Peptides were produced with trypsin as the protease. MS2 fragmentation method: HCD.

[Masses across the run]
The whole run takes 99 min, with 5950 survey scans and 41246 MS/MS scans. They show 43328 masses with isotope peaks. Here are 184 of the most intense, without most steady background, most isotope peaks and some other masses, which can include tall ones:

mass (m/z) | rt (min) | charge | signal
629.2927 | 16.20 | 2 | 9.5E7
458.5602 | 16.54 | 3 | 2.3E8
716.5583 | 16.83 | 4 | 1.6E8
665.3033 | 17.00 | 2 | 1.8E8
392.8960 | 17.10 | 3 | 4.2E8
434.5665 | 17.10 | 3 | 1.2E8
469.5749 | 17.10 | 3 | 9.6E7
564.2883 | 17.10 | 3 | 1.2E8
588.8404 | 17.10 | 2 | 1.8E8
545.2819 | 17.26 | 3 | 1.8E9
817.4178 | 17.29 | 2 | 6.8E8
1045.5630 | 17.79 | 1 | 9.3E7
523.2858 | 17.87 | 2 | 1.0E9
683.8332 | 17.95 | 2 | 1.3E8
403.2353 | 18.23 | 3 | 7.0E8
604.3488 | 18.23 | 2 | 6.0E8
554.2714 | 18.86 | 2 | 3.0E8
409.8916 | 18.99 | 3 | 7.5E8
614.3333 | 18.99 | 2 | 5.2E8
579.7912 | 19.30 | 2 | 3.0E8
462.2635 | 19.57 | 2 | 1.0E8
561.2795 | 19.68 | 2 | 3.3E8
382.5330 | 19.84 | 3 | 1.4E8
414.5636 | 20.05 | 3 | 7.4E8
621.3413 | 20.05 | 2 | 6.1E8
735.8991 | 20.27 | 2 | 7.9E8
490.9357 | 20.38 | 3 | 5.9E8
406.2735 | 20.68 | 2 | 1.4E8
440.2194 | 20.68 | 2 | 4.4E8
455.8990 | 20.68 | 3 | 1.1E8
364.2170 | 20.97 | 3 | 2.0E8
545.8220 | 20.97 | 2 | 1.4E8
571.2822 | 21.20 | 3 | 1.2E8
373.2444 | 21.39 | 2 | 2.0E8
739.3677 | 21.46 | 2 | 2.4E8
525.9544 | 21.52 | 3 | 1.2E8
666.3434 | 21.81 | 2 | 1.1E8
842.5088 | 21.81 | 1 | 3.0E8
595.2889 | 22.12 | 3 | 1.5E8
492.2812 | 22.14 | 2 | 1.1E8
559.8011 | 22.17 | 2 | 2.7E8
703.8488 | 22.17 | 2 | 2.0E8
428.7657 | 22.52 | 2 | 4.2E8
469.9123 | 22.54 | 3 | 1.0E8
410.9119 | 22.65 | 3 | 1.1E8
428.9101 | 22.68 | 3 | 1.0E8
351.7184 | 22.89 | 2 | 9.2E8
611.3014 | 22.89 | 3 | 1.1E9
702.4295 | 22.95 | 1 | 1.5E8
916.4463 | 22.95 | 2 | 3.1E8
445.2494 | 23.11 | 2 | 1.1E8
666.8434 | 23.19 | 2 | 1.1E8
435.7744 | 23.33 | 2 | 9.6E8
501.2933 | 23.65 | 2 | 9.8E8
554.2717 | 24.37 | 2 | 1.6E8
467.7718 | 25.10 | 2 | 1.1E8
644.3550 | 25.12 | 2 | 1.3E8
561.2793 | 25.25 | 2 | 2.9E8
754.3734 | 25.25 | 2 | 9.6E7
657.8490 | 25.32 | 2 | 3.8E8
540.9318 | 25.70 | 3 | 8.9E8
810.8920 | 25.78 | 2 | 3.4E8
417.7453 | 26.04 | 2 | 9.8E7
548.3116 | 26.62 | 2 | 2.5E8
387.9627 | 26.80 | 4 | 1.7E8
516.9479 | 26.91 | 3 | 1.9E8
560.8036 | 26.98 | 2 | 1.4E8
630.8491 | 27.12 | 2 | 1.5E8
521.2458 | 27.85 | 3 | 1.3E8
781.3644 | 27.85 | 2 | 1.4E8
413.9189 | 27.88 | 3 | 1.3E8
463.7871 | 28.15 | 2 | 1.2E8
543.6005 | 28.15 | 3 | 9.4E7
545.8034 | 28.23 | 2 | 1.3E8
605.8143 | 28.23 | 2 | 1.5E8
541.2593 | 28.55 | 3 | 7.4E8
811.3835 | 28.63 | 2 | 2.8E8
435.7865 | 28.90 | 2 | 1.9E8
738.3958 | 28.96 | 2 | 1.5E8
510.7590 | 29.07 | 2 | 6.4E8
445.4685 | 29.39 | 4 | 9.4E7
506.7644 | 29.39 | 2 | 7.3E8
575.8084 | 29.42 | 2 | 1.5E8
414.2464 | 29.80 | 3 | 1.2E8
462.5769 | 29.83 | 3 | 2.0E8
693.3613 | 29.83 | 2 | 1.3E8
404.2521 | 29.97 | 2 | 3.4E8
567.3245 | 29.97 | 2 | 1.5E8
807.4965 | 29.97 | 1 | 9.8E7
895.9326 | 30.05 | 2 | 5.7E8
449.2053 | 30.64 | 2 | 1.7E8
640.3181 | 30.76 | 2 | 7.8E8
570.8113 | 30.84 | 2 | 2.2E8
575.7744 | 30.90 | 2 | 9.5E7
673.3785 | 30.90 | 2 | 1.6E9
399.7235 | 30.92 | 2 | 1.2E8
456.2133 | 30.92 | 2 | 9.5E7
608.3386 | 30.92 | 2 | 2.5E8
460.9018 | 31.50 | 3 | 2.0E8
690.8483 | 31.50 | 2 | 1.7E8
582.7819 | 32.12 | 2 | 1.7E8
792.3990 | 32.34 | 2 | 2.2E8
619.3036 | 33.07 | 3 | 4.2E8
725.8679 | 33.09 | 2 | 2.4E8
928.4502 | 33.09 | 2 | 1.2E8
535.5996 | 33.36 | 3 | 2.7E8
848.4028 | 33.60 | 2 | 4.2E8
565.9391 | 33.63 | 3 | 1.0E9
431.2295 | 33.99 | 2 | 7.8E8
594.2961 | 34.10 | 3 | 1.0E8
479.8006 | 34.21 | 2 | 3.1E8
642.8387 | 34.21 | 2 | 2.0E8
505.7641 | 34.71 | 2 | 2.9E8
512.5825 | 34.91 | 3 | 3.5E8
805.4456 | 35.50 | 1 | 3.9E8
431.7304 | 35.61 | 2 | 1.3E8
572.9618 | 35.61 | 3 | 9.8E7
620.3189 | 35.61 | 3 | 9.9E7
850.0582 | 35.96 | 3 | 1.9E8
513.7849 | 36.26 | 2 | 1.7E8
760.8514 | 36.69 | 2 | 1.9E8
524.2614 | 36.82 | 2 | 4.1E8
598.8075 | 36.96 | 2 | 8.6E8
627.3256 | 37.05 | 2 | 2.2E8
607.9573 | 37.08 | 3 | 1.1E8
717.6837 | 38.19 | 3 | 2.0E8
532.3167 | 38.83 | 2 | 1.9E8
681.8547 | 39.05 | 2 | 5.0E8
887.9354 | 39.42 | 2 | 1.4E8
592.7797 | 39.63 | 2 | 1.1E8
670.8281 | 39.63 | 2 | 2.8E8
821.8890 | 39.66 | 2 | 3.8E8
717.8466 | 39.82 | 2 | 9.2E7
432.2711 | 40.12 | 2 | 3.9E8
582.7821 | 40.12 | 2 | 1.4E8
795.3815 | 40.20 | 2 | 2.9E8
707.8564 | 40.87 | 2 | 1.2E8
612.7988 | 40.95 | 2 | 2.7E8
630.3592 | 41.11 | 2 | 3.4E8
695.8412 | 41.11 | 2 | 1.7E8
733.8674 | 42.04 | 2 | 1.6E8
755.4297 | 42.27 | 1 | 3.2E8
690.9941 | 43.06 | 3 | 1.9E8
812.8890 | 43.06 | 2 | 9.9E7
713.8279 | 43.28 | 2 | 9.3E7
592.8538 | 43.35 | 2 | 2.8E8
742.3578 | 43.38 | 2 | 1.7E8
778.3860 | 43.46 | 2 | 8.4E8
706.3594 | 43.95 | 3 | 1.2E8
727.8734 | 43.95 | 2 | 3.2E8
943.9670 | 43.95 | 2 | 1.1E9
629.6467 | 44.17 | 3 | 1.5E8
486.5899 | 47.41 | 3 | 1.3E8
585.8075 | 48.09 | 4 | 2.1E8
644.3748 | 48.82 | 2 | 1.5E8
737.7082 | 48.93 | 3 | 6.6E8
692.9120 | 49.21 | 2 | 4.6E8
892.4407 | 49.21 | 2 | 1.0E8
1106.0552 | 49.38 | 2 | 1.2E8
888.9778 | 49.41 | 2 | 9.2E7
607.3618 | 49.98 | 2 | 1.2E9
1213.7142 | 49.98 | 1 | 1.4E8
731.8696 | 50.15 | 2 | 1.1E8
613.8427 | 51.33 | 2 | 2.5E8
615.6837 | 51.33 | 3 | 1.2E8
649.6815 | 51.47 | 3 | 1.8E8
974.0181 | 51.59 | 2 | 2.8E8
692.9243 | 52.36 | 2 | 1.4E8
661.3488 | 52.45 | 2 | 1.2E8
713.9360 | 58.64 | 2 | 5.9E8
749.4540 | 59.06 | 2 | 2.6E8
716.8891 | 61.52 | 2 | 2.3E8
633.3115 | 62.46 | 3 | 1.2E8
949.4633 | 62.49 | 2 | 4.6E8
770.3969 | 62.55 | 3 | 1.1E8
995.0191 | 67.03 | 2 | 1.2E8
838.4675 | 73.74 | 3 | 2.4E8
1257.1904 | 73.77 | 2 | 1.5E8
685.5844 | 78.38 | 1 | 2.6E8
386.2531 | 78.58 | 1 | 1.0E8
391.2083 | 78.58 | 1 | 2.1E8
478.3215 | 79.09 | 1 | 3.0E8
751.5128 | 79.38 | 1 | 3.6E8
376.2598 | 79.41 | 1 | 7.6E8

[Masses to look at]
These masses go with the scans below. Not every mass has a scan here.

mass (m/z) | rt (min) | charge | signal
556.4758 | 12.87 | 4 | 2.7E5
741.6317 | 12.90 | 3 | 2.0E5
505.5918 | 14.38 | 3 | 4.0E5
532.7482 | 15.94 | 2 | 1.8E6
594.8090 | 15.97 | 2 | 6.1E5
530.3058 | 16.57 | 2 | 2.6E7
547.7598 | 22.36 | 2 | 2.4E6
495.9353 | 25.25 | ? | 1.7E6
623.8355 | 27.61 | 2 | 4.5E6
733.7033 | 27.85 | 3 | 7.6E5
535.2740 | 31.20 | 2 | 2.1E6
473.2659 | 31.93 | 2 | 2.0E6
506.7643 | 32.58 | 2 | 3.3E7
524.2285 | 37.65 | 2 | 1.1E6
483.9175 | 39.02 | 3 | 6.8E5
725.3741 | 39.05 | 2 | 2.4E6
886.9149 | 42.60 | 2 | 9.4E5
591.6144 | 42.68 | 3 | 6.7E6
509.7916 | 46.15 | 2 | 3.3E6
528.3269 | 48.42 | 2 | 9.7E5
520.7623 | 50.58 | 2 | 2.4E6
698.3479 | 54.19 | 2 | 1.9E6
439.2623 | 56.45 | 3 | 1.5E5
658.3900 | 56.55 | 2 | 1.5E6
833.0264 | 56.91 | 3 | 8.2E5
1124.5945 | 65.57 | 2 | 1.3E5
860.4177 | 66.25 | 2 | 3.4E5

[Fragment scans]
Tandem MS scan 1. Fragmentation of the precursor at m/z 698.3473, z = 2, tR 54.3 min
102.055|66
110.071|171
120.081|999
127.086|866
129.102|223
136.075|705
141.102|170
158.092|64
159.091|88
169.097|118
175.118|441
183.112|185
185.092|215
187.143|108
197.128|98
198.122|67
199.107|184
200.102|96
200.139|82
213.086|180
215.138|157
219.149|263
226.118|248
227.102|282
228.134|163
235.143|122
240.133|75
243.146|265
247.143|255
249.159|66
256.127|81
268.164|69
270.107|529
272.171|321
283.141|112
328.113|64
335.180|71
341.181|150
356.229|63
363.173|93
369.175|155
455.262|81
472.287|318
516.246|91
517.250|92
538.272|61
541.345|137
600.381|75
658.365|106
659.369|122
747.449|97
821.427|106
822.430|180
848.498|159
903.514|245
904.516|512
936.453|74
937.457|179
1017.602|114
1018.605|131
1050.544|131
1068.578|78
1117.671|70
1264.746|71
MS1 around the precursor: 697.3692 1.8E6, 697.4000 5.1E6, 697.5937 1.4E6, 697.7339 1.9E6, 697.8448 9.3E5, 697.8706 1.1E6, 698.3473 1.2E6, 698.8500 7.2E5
Fragment annotation: 175.118 y1 +R, 600.381 y5, 747.449 y6 +F, 848.498 y7 +T, 1068.578 y9 +GY, 213.086 b2 +DP, 328.113 b3 +D, 158.092 y1-NH3, 185.092 a2, 270.107 int(PDG), 120.081 immonium F, 136.075 immonium Y
Peptide call: DPDGYTFALIQR
ID confidence: 99%

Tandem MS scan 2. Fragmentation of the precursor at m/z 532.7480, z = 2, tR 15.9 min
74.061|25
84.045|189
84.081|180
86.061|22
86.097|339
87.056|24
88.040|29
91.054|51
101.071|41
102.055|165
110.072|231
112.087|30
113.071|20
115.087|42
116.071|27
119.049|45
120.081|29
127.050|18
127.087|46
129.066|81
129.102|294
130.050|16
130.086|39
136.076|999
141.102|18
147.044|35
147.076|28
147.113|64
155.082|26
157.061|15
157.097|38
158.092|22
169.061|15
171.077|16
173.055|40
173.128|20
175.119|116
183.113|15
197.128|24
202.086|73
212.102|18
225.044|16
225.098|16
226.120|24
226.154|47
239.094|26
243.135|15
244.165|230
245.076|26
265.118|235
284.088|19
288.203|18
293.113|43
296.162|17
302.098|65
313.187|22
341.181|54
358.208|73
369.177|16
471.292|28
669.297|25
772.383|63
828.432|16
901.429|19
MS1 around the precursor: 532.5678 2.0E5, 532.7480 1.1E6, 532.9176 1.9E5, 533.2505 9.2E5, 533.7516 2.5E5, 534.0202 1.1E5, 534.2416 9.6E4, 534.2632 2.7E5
Fragment annotation: 147.113 y1 +K, 244.165 y2 +P, 358.208 y3 +N, 471.292 y4 +I, 772.383 y7 +GDE, 901.429 y8 +E, 293.113 b2 +YE, 129.102 y1-H2O, 130.086 y1-NH3, 226.154 y2-H2O, 341.181 y3-NH3, 265.118 a2, 173.055 int(GD), 212.102 int(NP), 243.135 int(EI), 245.076 int(DE), 284.088 int(EGD-H2O), 302.098 int(EGD), 84.045 immonium E-H2O, 84.081 immonium K-NH3, 86.097 immonium L/I, 87.056 immonium N, 88.040 immonium D, 102.055 immonium E, 136.076 immonium Y
Peptide call: YEGDEINPK
ID confidence: 99%

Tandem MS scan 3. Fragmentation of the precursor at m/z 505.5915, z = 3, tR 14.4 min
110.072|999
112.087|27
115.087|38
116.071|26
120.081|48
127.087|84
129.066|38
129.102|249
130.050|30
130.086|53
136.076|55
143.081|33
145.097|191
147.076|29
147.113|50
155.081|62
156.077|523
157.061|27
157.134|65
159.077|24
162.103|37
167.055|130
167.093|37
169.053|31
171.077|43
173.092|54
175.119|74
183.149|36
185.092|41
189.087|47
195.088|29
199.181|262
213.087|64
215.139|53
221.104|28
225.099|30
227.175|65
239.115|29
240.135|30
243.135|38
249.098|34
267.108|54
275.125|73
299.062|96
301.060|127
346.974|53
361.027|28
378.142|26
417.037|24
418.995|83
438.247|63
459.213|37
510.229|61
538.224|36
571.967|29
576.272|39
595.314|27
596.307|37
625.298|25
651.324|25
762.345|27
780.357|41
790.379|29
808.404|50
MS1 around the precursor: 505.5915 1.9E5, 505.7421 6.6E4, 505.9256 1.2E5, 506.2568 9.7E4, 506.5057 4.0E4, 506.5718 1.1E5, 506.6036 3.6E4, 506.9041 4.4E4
Fragment annotation: 156.077 y1 +H, 651.324 y5, 780.357 y6 +E, 459.213 y7²⁺ +H, 227.175 b2 +IL, 275.125 y2-H2O, 762.345 y6-H2O, 199.181 a2, 215.139 int(LE-CO), 221.104 int(TH-H2O), 239.115 int(TH), 243.135 int(LE), 249.098 int(EH-H2O), 267.108 int(EH), 110.072 immonium H
Peptide call: ILLEEHEKETHH
ID confidence: 65%
Alternatives: anything else [35%]

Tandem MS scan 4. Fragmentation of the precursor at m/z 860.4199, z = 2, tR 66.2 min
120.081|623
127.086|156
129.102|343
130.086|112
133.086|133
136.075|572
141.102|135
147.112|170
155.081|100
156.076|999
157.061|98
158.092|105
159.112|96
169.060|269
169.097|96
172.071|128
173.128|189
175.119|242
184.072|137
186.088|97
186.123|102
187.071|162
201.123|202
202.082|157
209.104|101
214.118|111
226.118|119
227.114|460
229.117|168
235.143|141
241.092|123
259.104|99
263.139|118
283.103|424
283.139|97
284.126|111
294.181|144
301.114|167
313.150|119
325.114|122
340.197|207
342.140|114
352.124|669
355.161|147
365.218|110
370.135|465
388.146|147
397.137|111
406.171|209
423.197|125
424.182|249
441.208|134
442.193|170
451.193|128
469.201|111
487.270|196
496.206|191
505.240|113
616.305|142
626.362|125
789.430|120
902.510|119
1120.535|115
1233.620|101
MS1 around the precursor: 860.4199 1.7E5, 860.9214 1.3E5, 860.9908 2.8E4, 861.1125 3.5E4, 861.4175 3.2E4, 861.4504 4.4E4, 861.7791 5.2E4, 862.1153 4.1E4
Fragment annotation: 156.076 y1 +H, 227.114 y2 +A, 340.197 y3 +L, 487.270 y4 +F, 616.305 y5 +E, 1120.535 y10, 1233.620 y11 +L, 187.071 b2 +EG, 301.114 b3 +N, 388.146 b4 +S, 209.104 y2-H2O, 169.060 b2-H2O, 283.103 b3-H2O, 370.135 b4-H2O, 469.201 b5-H2O, 241.092 int(GNS-H2O), 259.104 int(GNS), 406.171 int(SGFN), 120.081 immonium F
Peptide call: EGNSVLSGFNVEFLAH
ID confidence: 99%

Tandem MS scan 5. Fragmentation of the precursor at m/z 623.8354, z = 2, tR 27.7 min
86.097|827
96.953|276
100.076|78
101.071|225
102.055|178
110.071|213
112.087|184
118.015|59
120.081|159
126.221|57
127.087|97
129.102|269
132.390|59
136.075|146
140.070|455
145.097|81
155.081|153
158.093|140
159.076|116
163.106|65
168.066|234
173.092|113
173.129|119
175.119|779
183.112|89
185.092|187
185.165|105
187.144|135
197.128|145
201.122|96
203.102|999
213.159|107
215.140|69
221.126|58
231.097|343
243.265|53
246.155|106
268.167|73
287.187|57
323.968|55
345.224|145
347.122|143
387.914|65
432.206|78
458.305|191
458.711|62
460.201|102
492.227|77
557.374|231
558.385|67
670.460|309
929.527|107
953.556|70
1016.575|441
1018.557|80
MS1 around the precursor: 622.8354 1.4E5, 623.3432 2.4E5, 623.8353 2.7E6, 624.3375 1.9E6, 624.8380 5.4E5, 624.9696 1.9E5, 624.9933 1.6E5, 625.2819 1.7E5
Fragment annotation: 175.119 y1 +R, 246.155 y2 +A, 345.224 y3 +V, 458.305 y4 +I, 557.374 y5 +V, 670.460 y6 +I, 1016.575 y10, 231.097 b2 +TE, 158.093 y1-NH3, 203.102 a2, 185.165 int(IV-CO), 213.159 int(IV), 86.097 immonium L/I, 102.055 immonium E, 112.087 immonium R-NH3
Peptide call: TESGSDIVIVAR
ID confidence: 99%

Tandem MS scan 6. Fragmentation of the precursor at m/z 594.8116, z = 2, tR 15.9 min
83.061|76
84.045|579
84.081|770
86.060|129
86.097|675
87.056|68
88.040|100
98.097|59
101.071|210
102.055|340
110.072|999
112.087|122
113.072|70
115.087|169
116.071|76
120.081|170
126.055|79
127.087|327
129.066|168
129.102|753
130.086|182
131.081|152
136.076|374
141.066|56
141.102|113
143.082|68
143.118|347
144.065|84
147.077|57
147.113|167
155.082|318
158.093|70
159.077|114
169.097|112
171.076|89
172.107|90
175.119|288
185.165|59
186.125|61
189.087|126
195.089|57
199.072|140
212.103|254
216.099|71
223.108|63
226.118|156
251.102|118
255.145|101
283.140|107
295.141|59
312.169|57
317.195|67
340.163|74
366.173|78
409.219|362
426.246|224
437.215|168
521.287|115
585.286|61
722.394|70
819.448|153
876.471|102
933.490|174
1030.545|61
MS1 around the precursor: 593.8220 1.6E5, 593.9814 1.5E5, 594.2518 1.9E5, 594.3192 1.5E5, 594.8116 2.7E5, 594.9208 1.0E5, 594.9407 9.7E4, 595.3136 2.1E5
Fragment annotation: 175.119 y1 +R, 426.246 y4 +PPG, 722.394 y8, 819.448 y9 +P, 876.471 y10 +G, 933.490 y11 +G, 1030.545 y12 +P, 159.077 b2 +SA, 158.093 y1-NH3, 312.169 y3-NH3, 409.219 y4-NH3, 141.066 b2-H2O, 295.141 b4-H2O, 131.081 a2, 112.087 immonium R-NH3
Peptide call: SAPGGPGAPAPPGR
ID confidence: 99%

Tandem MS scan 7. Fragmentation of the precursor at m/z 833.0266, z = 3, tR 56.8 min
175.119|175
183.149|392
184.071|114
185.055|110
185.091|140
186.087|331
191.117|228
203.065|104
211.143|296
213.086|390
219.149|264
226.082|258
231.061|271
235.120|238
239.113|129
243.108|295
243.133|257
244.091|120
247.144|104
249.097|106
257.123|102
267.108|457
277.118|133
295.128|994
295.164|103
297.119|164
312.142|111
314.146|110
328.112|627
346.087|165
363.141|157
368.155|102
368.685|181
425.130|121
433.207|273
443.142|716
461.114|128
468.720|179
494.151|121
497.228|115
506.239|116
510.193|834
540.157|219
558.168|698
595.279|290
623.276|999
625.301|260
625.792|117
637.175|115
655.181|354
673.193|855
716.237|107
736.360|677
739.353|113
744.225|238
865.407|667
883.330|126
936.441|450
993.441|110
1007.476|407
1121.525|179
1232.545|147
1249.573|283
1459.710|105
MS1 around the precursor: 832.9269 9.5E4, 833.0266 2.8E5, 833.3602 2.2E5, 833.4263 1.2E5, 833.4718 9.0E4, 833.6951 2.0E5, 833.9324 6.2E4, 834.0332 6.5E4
Fragment annotation: 295.128 y2 +FE, 267.108 b2 +HE, 510.193 b4 +NE, 623.276 b5 +I, 312.142 b5²⁺, 736.360 b6 +L, 368.685 b6²⁺, 865.407 b7 +E, 433.207 b7²⁺, 936.441 b8 +A, 468.720 b8²⁺, 1007.476 b9 +A, 1121.525 b10 +N, 1249.573 b11 +Q, 625.301 b11²⁺, 1459.710 b13 +PL, 277.118 y2-H2O, 249.097 b2-H2O, 363.141 b3-H2O, 1232.545 b11-NH3, 239.113 a2, 595.279 a5, 183.149 int(PL-CO), 185.091 int(PD-CO), 186.087 int(AN), 203.065 int(DD-CO), 211.143 int(PL), 213.086 int(PD), 226.082 int(EN-H2O), 231.061 int(DD), 243.108 int(NQ), 243.133 int(EI), 244.091 int(EN), 257.123 int(AAN), 314.146 int(ANQ), 328.112 int(PDD), 346.087 int(DDD), 443.142 int(PDDD), 461.114 int(DDDD), 558.168 int(PDDDD), 673.193 int(PDDDDD)
Peptide call: HENEILEAANQPLPDDDDDAFE
ID confidence: 50%
Alternatives: HENEIIEAANQPLPDDDDDAFE [50%]
I/L variants: identical fragment masses.

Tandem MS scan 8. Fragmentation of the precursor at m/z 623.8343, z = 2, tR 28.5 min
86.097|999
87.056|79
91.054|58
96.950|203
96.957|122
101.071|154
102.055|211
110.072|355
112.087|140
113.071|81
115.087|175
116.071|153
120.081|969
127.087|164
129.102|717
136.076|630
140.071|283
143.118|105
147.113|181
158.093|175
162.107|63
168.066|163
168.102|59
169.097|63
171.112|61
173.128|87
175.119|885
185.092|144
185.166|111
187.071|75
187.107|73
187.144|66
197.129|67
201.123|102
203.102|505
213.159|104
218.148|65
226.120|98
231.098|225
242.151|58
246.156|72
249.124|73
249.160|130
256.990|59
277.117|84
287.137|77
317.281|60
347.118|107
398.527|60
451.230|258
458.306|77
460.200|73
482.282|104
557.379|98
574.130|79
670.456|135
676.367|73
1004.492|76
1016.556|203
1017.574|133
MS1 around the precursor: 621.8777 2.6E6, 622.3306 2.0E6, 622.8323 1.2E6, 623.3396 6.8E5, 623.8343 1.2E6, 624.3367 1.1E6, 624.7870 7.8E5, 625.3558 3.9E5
Same precursor as scan 5. Recurring here: scan 5's b2, y1, y2, y4, y5, y6 and y10.
Fragment annotation: 175.119 y1 +R, 246.156 y2 +A, 458.306 y4 +IV, 557.379 y5 +V, 670.456 y6 +I, 1016.556 y10, 231.098 b2 +TE, 158.093 y1-NH3, 203.102 a2, 347.118 int(SGSD), 86.097 immonium L/I, 102.055 immonium E, 112.087 immonium R-NH3
Peptide call: TESGSDIVIVAR
ID confidence: 98%

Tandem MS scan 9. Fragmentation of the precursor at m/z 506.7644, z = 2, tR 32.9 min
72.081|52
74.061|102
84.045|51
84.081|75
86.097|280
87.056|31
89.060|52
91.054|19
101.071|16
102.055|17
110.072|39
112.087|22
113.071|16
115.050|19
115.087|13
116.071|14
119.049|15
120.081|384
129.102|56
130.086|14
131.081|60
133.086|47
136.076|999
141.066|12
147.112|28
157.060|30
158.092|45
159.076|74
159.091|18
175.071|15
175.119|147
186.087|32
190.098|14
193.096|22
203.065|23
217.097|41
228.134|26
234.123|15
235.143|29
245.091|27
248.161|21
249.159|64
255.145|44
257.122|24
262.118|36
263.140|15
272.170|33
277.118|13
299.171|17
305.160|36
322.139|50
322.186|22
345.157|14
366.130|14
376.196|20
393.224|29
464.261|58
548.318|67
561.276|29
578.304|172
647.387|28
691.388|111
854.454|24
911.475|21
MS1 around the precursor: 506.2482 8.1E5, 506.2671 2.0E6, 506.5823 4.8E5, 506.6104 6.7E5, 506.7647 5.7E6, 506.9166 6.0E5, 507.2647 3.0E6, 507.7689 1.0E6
Fragment annotation: 175.119 y1 +R, 322.186 y2 +F, 393.224 y3 +A, 464.261 y4 +A, 578.304 y5 +N, 691.388 y6 +I, 854.454 y7 +Y, 911.475 y8 +G, 159.076 b2 +TG, 322.139 b3 +Y, 158.092 y1-NH3, 305.160 y2-NH3, 376.196 y3-NH3, 561.276 y5-NH3, 141.066 b2-H2O, 74.061 a1, 131.081 a2, 186.087 int(NA), 228.134 int(IN), 257.122 int(NAA), 299.171 int(INA), 86.097 immonium L/I, 87.056 immonium N, 112.087 immonium R-NH3, 120.081 immonium F, 136.076 immonium Y
Peptide call: TGYINAAFR
ID confidence: 99%

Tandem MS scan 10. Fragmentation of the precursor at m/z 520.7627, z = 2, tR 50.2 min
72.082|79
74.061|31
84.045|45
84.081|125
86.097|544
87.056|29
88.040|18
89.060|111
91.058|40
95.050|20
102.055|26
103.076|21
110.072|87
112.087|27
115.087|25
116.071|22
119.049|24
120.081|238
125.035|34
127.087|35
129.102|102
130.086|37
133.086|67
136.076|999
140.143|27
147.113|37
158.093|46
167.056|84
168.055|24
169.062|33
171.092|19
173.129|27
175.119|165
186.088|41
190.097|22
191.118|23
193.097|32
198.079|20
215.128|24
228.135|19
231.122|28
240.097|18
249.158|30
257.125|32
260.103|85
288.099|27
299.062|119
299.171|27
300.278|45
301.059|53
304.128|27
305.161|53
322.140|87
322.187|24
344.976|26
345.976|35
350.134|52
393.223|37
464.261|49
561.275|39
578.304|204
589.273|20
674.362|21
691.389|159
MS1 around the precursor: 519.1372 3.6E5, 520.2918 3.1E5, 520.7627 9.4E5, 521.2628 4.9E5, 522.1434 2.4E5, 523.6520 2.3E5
Against scan 9, this peptide measures about 28.00 Da heavier. Recurring here: scan 9's y1, y2, y3, y4, y5 and y6. Shifted by that mass: scan 9's b3 to 350.134.
Fragment annotation: 175.119 y1 +R, 322.187 y2 +F, 393.223 y3 +A, 464.261 y4 +A, 578.304 y5 +N, 691.389 y6 +I, 350.134 b3 +(fo)-TGY, 158.093 y1-NH3, 305.161 y2-NH3, 561.275 y5-NH3, 674.362 y6-NH3, 169.062 b2-H2O, 102.055 a1, 322.140 a3, 186.088 int(NA), 228.135 int(IN), 257.125 int(NAA), 299.171 int(INA), 74.061 immonium T, 86.097 immonium L/I, 87.056 immonium N, 112.087 immonium R-NH3, 120.081 immonium F, 136.076 immonium Y
Peptide call: (fo)-TGYINAAFR
ID confidence: 85%
Alternatives: anything else [15%]

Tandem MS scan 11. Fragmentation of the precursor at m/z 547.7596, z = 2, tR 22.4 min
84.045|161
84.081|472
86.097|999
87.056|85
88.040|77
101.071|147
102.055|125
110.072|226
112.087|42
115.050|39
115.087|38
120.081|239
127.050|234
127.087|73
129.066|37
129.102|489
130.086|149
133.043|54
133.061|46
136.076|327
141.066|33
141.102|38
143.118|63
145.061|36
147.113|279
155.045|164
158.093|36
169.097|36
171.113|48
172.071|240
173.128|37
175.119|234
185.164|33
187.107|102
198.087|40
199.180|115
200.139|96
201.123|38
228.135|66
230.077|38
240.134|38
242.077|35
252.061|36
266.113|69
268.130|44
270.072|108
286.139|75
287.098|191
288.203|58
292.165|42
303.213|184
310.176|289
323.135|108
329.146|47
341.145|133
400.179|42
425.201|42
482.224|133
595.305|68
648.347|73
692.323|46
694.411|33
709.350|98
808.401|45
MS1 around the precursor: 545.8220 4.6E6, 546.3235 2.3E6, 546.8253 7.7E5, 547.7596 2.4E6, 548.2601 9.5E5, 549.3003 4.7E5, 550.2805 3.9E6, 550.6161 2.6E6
Fragment annotation: 147.113 y1 +K, 310.176 y2 +Y, 425.201 y3 +D, 482.224 y4 +G, 595.305 y5 +L, 709.350 y6 +N, 172.071 b2 +GN, 287.098 b3 +D, 129.102 y1-H2O, 130.086 y1-NH3, 292.165 y2-H2O, 692.323 y6-NH3, 155.045 b2-NH3, 270.072 b3-NH3, 286.139 int(LGD), 329.146 int(NDV), 400.179 int(NLGD), 84.081 immonium K-NH3, 86.097 immonium L/I, 87.056 immonium N, 88.040 immonium D, 136.076 immonium Y
Peptide call: GNDVNLGDYK
ID confidence: 99%

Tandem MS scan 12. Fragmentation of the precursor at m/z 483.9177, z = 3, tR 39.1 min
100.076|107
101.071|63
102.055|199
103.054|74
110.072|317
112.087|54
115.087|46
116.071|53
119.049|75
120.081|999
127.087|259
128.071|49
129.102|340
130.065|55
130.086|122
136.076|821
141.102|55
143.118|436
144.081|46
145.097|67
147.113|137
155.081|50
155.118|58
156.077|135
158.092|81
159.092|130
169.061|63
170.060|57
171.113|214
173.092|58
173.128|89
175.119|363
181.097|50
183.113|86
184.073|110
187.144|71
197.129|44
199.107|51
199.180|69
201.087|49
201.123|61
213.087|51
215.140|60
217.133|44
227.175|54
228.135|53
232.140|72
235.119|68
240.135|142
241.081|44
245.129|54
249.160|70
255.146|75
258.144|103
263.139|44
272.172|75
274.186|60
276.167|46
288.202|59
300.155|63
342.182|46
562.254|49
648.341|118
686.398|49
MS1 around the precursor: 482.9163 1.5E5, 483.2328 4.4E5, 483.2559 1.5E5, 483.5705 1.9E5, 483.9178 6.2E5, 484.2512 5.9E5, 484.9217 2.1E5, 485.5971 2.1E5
Fragment annotation: 175.119 y1 +R, 272.172 y2 +P, 648.341 y5 +YNV, 171.113 b2 +VA, 300.155 b3 +E, 158.092 y1-NH3, 255.146 y2-NH3, 143.118 a2, 102.055 immonium E, 112.087 immonium R-NH3, 136.076 immonium Y
Peptide call: VAELYPEYNVPR
ID confidence: 90%

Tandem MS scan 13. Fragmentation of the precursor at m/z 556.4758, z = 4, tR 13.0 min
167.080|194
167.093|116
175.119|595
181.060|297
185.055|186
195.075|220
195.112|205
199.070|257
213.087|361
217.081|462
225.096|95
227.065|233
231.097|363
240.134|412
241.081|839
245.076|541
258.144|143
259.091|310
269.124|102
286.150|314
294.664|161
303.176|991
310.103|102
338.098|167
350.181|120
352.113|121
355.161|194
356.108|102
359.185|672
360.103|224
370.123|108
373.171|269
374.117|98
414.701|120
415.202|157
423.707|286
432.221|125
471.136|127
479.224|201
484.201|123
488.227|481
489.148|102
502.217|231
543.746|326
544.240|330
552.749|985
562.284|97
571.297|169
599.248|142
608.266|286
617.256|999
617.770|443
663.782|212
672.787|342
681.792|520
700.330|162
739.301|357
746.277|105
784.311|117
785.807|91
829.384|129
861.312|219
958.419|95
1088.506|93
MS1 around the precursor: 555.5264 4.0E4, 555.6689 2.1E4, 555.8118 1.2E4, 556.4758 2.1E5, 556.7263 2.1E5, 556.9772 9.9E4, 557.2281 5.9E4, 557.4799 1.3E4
Fragment annotation: 175.119 y1 +R, 303.176 y2 +Q, 432.221 y3 +E, 294.664 y4²⁺ +R, 359.185 y5²⁺ +E, 423.707 y6²⁺ +E, 488.227 y7²⁺ +E, 552.749 y8²⁺ +E, 681.792 y10²⁺ +EE, 739.301 y11²⁺ +D, 258.144 b2 +KE, 373.171 b3 +D, 502.217 b4 +E, 746.277 b6 +DE, 861.312 b7 +D, 286.150 y2-NH3, 571.297 y4-NH3, 700.330 y5-NH3, 350.181 y5-H2O²⁺, 829.384 y6-NH3, 414.701 y6-H2O²⁺, 958.419 y7-NH3, 479.224 y7-H2O²⁺, 543.746 y8-H2O²⁺, 544.240 y8-NH3²⁺, 608.266 y9-H2O²⁺, 672.787 y10-H2O²⁺, 240.134 b2-H2O, 355.161 b3-H2O, 484.201 b4-H2O, 217.081 int(ED-CO), 227.065 int(ED-H2O), 231.097 int(EE-CO), 241.081 int(EE-H2O), 245.076 int(ED), 259.091 int(EE), 356.108 int(EDE-H2O), 360.103 int(DED), 374.117 int(EDE), 489.148 int(EDED)
Peptide call: KEDEDEDEEEEEEREQR
ID confidence: 99%

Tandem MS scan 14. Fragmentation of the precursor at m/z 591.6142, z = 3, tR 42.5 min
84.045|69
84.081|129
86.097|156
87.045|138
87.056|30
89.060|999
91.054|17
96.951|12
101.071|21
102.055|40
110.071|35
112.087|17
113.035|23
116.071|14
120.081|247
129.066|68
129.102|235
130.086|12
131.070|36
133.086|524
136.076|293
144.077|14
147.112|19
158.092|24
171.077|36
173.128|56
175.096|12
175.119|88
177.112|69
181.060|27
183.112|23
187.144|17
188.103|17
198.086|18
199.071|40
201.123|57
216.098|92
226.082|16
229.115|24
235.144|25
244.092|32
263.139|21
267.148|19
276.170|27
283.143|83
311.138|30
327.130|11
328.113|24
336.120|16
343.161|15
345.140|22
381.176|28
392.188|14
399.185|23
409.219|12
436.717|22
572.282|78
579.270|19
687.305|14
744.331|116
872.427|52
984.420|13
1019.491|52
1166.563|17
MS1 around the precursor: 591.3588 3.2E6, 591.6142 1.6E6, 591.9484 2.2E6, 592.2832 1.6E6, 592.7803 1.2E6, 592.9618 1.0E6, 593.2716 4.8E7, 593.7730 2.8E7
Fragment annotation: 175.119 y1 +R, 409.219 y3 +YA, 572.282 y4 +Y, 687.305 y5 +D, 744.331 y6 +G, 872.427 y7 +K, 436.717 y7²⁺, 1019.491 y8 +F, 1166.563 y9 +F, 216.098 b2 +TN, 345.140 b3 +E, 158.092 y1-NH3, 198.086 b2-H2O, 199.071 b2-NH3, 327.130 b3-H2O, 328.113 b3-NH3, 188.103 a2, 336.120 int(GDY), 343.161 int(NEV), 84.045 immonium E-H2O, 84.081 immonium K-NH3, 87.056 immonium N, 102.055 immonium E, 112.087 immonium R-NH3, 120.081 immonium F, 136.076 immonium Y
Peptide call: TNEVYFFKGDYYAR
ID confidence: 99%

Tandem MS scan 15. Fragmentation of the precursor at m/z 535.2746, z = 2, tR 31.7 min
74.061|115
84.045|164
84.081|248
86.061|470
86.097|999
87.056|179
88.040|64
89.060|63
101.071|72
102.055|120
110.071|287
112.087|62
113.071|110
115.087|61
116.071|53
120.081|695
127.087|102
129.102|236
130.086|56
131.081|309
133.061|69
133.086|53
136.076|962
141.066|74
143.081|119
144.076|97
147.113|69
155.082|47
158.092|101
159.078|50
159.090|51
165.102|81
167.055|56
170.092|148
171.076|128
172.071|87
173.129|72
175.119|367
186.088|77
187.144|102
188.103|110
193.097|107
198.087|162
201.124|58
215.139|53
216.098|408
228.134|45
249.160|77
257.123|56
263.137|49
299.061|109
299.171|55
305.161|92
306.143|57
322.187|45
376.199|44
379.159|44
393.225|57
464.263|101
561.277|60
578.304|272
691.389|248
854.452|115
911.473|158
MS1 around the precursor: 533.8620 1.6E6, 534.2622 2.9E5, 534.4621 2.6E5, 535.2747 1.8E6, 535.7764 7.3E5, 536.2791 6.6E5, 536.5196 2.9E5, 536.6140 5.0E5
Compared with scan 9, this peptide measures about 57.02 Da heavier. The peaks in common include scan 9's y1, y2, y3, y4, y5, y6, y7 and y8. Moved by the same mass: scan 9's b2 to 216.098, b3 to 379.159.
Fragment annotation: 175.119 y1 +R, 322.187 y2 +F, 393.225 y3 +A, 464.263 y4 +A, 578.304 y5 +N, 691.389 y6 +I, 854.452 y7 +Y, 911.473 y8 +G, 159.078 b1 +(cam)-T, 216.098 b2 +G, 379.159 b3 +Y, 158.092 y1-NH3, 305.161 y2-NH3, 376.199 y3-NH3, 561.277 y5-NH3, 198.087 b2-H2O, 131.081 a1, 188.103 a2, 115.087 int(AA-CO), 143.081 int(AA), 186.088 int(NA), 228.134 int(IN), 257.123 int(NAA), 299.171 int(INA), 74.061 immonium T, 86.097 immonium L/I, 87.056 immonium N, 112.087 immonium R-NH3, 120.081 immonium F, 136.076 immonium Y
Peptide call: (cam)-TGYINAAFR
ID confidence: 90%

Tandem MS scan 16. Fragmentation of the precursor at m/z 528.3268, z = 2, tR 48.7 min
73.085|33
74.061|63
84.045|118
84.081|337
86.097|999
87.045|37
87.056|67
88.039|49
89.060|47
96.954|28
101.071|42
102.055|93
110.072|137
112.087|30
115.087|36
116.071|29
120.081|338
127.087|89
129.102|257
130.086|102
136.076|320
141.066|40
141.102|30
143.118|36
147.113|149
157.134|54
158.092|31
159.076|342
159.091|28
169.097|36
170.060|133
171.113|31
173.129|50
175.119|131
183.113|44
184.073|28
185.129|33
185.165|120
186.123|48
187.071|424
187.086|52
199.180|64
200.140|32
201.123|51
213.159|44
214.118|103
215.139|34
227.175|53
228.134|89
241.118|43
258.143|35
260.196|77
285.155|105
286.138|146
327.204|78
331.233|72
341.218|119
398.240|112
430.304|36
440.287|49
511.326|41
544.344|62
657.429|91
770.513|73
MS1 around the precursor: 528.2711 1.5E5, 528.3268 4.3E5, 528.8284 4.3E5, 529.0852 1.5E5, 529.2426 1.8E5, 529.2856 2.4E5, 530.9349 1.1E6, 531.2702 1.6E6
Fragment annotation: 147.113 y1 +K, 260.196 y2 +I, 331.233 y3 +A, 430.304 y4 +V, 544.344 y5 +N, 657.429 y6 +I, 770.513 y7 +L, 187.071 b2 +DA, 286.138 b3 +V, 129.102 y1-H2O, 130.086 y1-NH3, 88.039 a1, 159.076 a2, 258.143 a3, 285.155 int(NVA), 327.204 int(INV), 341.218 int(LIN), 398.240 int(INVA), 440.287 int(VLIN), 84.081 immonium K-NH3, 86.097 immonium L/I, 87.056 immonium N
Peptide call: DAVLINVAIK
ID confidence: 99%

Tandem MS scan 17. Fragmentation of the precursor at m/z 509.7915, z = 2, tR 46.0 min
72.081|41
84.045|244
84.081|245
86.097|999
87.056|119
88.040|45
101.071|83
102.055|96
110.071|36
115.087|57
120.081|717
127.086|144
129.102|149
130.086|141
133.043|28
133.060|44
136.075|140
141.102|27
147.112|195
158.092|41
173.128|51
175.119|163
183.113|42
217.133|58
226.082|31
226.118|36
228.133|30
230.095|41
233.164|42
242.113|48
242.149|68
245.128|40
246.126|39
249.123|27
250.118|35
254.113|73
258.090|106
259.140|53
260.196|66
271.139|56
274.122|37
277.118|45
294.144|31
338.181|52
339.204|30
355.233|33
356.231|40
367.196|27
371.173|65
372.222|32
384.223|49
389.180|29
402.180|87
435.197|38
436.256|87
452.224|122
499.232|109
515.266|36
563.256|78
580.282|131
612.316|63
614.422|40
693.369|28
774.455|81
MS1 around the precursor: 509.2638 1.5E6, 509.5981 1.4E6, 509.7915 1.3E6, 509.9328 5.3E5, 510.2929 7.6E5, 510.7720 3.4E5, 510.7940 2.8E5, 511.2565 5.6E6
Fragment annotation: 147.112 y1 +K, 260.196 y2 +I, 614.422 y5 +IQI, 774.455 y6 +C(cam), 436.256 y7²⁺ +P, 245.128 b2 +FP, 129.102 y1-H2O, 130.086 y1-NH3, 217.133 a2, 355.233 int(IQI), 371.173 int(PC(cam)I), 402.180 int(C(cam)IQ), 499.232 int(PC(cam)IQ), 515.266 int(C(cam)IQI), 612.316 int(PC(cam)IQI), 84.045 immonium Q-NH3, 84.081 immonium K-NH3, 86.097 immonium L/I, 101.071 immonium Q, 120.081 immonium F, 133.043 immonium C(cam)
Peptide call: FPC(cam)IQIIK
ID confidence: 99%

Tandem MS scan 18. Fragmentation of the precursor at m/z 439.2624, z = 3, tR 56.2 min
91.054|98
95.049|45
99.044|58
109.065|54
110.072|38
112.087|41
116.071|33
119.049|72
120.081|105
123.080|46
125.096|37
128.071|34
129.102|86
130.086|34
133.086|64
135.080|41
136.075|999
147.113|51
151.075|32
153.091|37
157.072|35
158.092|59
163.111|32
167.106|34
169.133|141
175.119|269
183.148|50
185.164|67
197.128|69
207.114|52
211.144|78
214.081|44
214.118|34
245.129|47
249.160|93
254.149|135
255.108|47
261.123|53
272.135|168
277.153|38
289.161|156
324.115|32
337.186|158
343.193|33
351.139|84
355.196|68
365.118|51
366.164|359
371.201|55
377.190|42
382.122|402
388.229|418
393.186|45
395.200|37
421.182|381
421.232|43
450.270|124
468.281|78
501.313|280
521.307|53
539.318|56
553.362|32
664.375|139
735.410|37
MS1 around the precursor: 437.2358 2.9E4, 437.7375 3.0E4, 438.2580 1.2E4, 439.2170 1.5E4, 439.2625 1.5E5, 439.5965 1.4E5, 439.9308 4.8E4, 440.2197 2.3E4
Fragment annotation: 175.119 y1 +R, 289.161 y2 +N, 388.229 y3 +V, 501.313 y4 +L, 664.375 y5 +Y, 735.410 y6 +A, 211.144 b2 +LP, 468.281 b5 +VGT, 158.092 y1-NH3, 272.135 y2-NH3, 371.201 y3-NH3, 450.270 b5-H2O, 183.148 a2, 169.133 int(PV-CO), 197.128 int(PV), 214.118 int(VN), 249.160 int(YL-CO), 254.149 int(PVG), 277.153 int(YL), 355.196 int(PVGT), 539.318 int(PVGTIA), 112.087 immonium R-NH3, 136.075 immonium Y
Peptide call: LPVGTIAYLVNR
ID confidence: 99%

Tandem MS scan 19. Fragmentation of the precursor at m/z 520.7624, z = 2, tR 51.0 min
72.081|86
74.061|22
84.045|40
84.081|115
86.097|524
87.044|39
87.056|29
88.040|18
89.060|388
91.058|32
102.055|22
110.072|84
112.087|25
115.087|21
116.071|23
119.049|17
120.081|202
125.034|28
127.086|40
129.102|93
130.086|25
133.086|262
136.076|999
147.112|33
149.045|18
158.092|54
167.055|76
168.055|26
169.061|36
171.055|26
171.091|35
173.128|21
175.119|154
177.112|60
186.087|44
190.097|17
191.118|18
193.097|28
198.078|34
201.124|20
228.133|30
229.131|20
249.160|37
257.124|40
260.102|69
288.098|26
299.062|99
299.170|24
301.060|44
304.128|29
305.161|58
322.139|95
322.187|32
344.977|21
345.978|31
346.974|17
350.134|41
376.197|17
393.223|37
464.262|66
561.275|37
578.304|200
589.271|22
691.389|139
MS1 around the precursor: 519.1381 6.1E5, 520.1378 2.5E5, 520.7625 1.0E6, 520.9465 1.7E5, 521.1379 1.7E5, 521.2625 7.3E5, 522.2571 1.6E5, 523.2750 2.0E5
Same precursor as scan 10. The peaks in common include that scan's b3, y1, y2, y3, y4, y5 and y6.
Fragment annotation: 175.119 y1 +R, 322.187 y2 +F, 393.223 y3 +A, 464.262 y4 +A, 578.304 y5 +N, 691.389 y6 +I, 350.134 b3 +(fo)-TGY, 158.092 y1-NH3, 305.161 y2-NH3, 376.197 y3-NH3, 561.275 y5-NH3, 169.061 b2-H2O, 102.055 a1, 322.139 a3, 186.087 int(NA), 228.133 int(IN), 257.124 int(NAA), 299.170 int(INA), 74.061 immonium T, 86.097 immonium L/I, 87.056 immonium N, 112.087 immonium R-NH3, 120.081 immonium F, 136.076 immonium Y
Peptide call: (fo)-TGYINAAFR
ID confidence: 90%

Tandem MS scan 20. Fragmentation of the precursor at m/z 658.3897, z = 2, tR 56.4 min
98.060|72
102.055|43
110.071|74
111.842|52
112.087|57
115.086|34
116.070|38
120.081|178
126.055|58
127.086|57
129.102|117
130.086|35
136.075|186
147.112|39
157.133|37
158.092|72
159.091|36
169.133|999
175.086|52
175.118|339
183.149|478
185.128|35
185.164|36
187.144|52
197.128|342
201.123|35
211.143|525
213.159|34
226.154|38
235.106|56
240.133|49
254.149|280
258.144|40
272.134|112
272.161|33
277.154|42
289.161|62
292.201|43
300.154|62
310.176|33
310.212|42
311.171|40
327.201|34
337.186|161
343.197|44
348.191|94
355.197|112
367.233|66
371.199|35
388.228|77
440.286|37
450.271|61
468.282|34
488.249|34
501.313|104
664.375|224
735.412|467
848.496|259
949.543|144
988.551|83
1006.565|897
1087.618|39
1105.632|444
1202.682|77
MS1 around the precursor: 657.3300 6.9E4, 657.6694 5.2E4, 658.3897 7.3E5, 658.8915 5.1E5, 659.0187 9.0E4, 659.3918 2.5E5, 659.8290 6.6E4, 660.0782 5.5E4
Same neutral mass as scan 18, in a different charge state and at about the same time. The peaks in common include scan 18's b2, b5, y1, y2, y3, y4, y5 and y6.
Fragment annotation: 175.118 y1 +R, 289.161 y2 +N, 388.228 y3 +V, 501.313 y4 +L, 664.375 y5 +Y, 735.412 y6 +A, 848.496 y7 +I, 949.543 y8 +T, 1006.565 y9 +G, 1105.632 y10 +V, 1202.682 y11 +P, 211.143 b2 +LP, 310.212 b3 +V, 367.233 b4 +G, 468.282 b5 +T, 158.092 y1-NH3, 272.134 y2-NH3, 371.199 y3-NH3, 988.551 y9-H2O, 1087.618 y10-H2O, 292.201 b3-H2O, 450.271 b5-H2O, 183.149 a2, 440.286 a5, 157.133 int(IA-CO), 169.133 int(PV-CO), 185.128 int(IA), 185.164 int(LV-CO), 197.128 int(PV), 213.159 int(LV), 235.106 int(AY), 240.133 int(VGT-H2O), 254.149 int(PVG), 258.144 int(VGT), 272.161 int(GTI), 277.154 int(YL), 327.201 int(LVN), 343.197 int(GTIA), 348.191 int(IAY), 355.197 int(PVGT), 112.087 immonium R-NH3, 136.075 immonium Y
Peptide call: LPVGTIAYLVNR
ID confidence: 99%

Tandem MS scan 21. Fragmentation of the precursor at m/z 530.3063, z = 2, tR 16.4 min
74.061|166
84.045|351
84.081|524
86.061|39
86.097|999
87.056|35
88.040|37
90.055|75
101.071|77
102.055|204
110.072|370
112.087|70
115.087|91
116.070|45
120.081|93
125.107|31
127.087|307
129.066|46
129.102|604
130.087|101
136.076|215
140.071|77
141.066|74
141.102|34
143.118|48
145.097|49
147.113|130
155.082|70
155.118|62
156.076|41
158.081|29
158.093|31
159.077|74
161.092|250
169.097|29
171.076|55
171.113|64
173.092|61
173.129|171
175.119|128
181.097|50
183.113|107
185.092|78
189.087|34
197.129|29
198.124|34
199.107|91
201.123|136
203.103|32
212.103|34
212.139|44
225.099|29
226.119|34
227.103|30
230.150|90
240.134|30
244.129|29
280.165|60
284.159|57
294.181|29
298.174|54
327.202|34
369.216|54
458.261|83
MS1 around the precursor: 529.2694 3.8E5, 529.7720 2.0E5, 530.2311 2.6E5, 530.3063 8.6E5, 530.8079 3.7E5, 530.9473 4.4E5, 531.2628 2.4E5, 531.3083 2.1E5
Fragment annotation: 90.055 y1 +A, 161.092 y2 +A, 458.261 y5 +PTV, 201.123 b2 +LS, 183.113 b2-H2O, 284.159 b3-H2O, 173.129 a2, 280.165 int(PTV-H2O), 298.174 int(PTV), 327.202 int(TKP), 369.216 int(PTVA), 74.061 immonium T, 84.081 immonium K-NH3, 86.097 immonium L/I
Peptide call: LSTATKPTVAA
ID confidence: 25%
Alternatives: anything else [75%]

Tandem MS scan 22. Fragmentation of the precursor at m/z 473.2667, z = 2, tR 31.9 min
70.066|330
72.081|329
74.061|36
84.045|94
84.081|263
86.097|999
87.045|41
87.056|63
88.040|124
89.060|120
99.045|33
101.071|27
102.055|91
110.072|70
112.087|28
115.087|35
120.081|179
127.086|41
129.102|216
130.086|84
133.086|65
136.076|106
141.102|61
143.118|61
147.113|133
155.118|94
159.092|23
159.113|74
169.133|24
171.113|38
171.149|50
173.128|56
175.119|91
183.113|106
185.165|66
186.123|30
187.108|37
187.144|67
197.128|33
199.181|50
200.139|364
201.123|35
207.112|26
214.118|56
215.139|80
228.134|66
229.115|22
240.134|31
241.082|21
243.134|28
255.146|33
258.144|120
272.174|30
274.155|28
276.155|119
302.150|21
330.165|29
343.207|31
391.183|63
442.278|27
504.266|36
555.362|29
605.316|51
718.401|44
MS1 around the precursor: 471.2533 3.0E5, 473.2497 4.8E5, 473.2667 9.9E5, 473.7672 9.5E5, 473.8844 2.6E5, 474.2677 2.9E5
Fragment annotation: 147.113 y1 +K, 276.155 y2 +E, 391.183 y3 +D, 504.266 y4 +L, 605.316 y5 +T, 718.401 y6 +L, 228.134 b2 +NL, 129.102 y1-H2O, 130.086 y1-NH3, 258.144 y2-H2O, 87.056 a1, 200.139 a2, 330.165 int(TLD), 74.061 immonium T, 84.045 immonium E-H2O, 84.081 immonium K-NH3, 86.097 immonium L/I, 88.040 immonium D, 102.055 immonium E
Peptide call: NLLTLDEK
ID confidence: 99%

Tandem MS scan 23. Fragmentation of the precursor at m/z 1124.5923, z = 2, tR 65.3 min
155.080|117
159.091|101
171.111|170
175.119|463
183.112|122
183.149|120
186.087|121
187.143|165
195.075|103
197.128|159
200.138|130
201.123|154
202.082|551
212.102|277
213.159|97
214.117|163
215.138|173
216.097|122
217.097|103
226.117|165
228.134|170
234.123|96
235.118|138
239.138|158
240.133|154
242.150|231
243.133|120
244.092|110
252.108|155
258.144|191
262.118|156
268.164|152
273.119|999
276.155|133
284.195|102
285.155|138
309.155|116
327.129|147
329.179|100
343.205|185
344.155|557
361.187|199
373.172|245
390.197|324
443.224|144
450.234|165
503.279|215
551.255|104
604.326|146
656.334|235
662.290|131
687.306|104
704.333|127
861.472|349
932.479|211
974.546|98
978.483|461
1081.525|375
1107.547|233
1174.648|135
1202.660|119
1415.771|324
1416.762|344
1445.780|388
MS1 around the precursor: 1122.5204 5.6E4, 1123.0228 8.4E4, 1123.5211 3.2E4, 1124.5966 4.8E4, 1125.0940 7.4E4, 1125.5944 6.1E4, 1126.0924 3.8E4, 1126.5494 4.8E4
Fragment annotation: 276.155 y2 +EK, 390.197 y3 +N, 503.279 y4 +L, 604.326 y5 +T, 861.472 y8 +GSL, 974.546 y9 +I, 1202.660 y11 +DL, 1445.780 y13 +KD, 202.082 b2 +SN, 273.119 b3 +A, 344.155 b4 +A, 443.224 b5 +V, 704.333 b7 +NF, 258.144 y2-H2O, 373.172 y3-NH3, 327.129 b4-NH3, 687.306 b7-NH3, 242.150 int(AAV), 284.195 int(LIG), 285.155 int(AVN), 329.179 int(TLN), 361.187 int(VNF)
Peptide call: SNAAVNFVKDDLIGSLTLNEK
ID confidence: 99%

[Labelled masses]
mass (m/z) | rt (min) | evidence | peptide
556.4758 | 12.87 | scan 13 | KEDEDEDEEEEEEREQR
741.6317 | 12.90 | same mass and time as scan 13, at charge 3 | KEDEDEDEEEEEEREQR
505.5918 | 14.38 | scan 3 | ILLEEHEKETHH (uncertain)
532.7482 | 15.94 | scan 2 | YEGDEINPK
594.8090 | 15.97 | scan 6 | SAPGGPGAPAPPGR
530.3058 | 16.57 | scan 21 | LSTATKPTVAA (only a guess)
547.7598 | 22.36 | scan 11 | GNDVNLGDYK
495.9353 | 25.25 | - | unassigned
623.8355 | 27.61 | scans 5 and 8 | TESGSDIVIVAR
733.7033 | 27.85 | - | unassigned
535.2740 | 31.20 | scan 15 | (cam)-TGYINAAFR
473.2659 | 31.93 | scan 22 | NLLTLDEK
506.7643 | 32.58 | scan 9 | TGYINAAFR
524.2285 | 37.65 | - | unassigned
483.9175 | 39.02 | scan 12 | VAELYPEYNVPR
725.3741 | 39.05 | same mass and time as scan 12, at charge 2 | VAELYPEYNVPR
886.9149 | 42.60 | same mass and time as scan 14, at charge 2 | TNEVYFFKGDYYAR
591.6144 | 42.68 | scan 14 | TNEVYFFKGDYYAR
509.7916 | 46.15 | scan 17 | FPC(cam)IQIIK
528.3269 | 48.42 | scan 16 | DAVLINVAIK
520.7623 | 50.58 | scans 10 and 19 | (fo)-TGYINAAFR
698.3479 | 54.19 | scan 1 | DPDGYTFALIQR
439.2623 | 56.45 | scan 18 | LPVGTIAYLVNR
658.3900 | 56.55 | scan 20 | LPVGTIAYLVNR
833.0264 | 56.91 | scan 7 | HENEILEAANQPLPDDDDDAFE (I or L uncertain)
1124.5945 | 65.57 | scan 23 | SNAAVNFVKDDLIGSLTLNEK
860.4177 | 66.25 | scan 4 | EGNSVLSGFNVEFLAH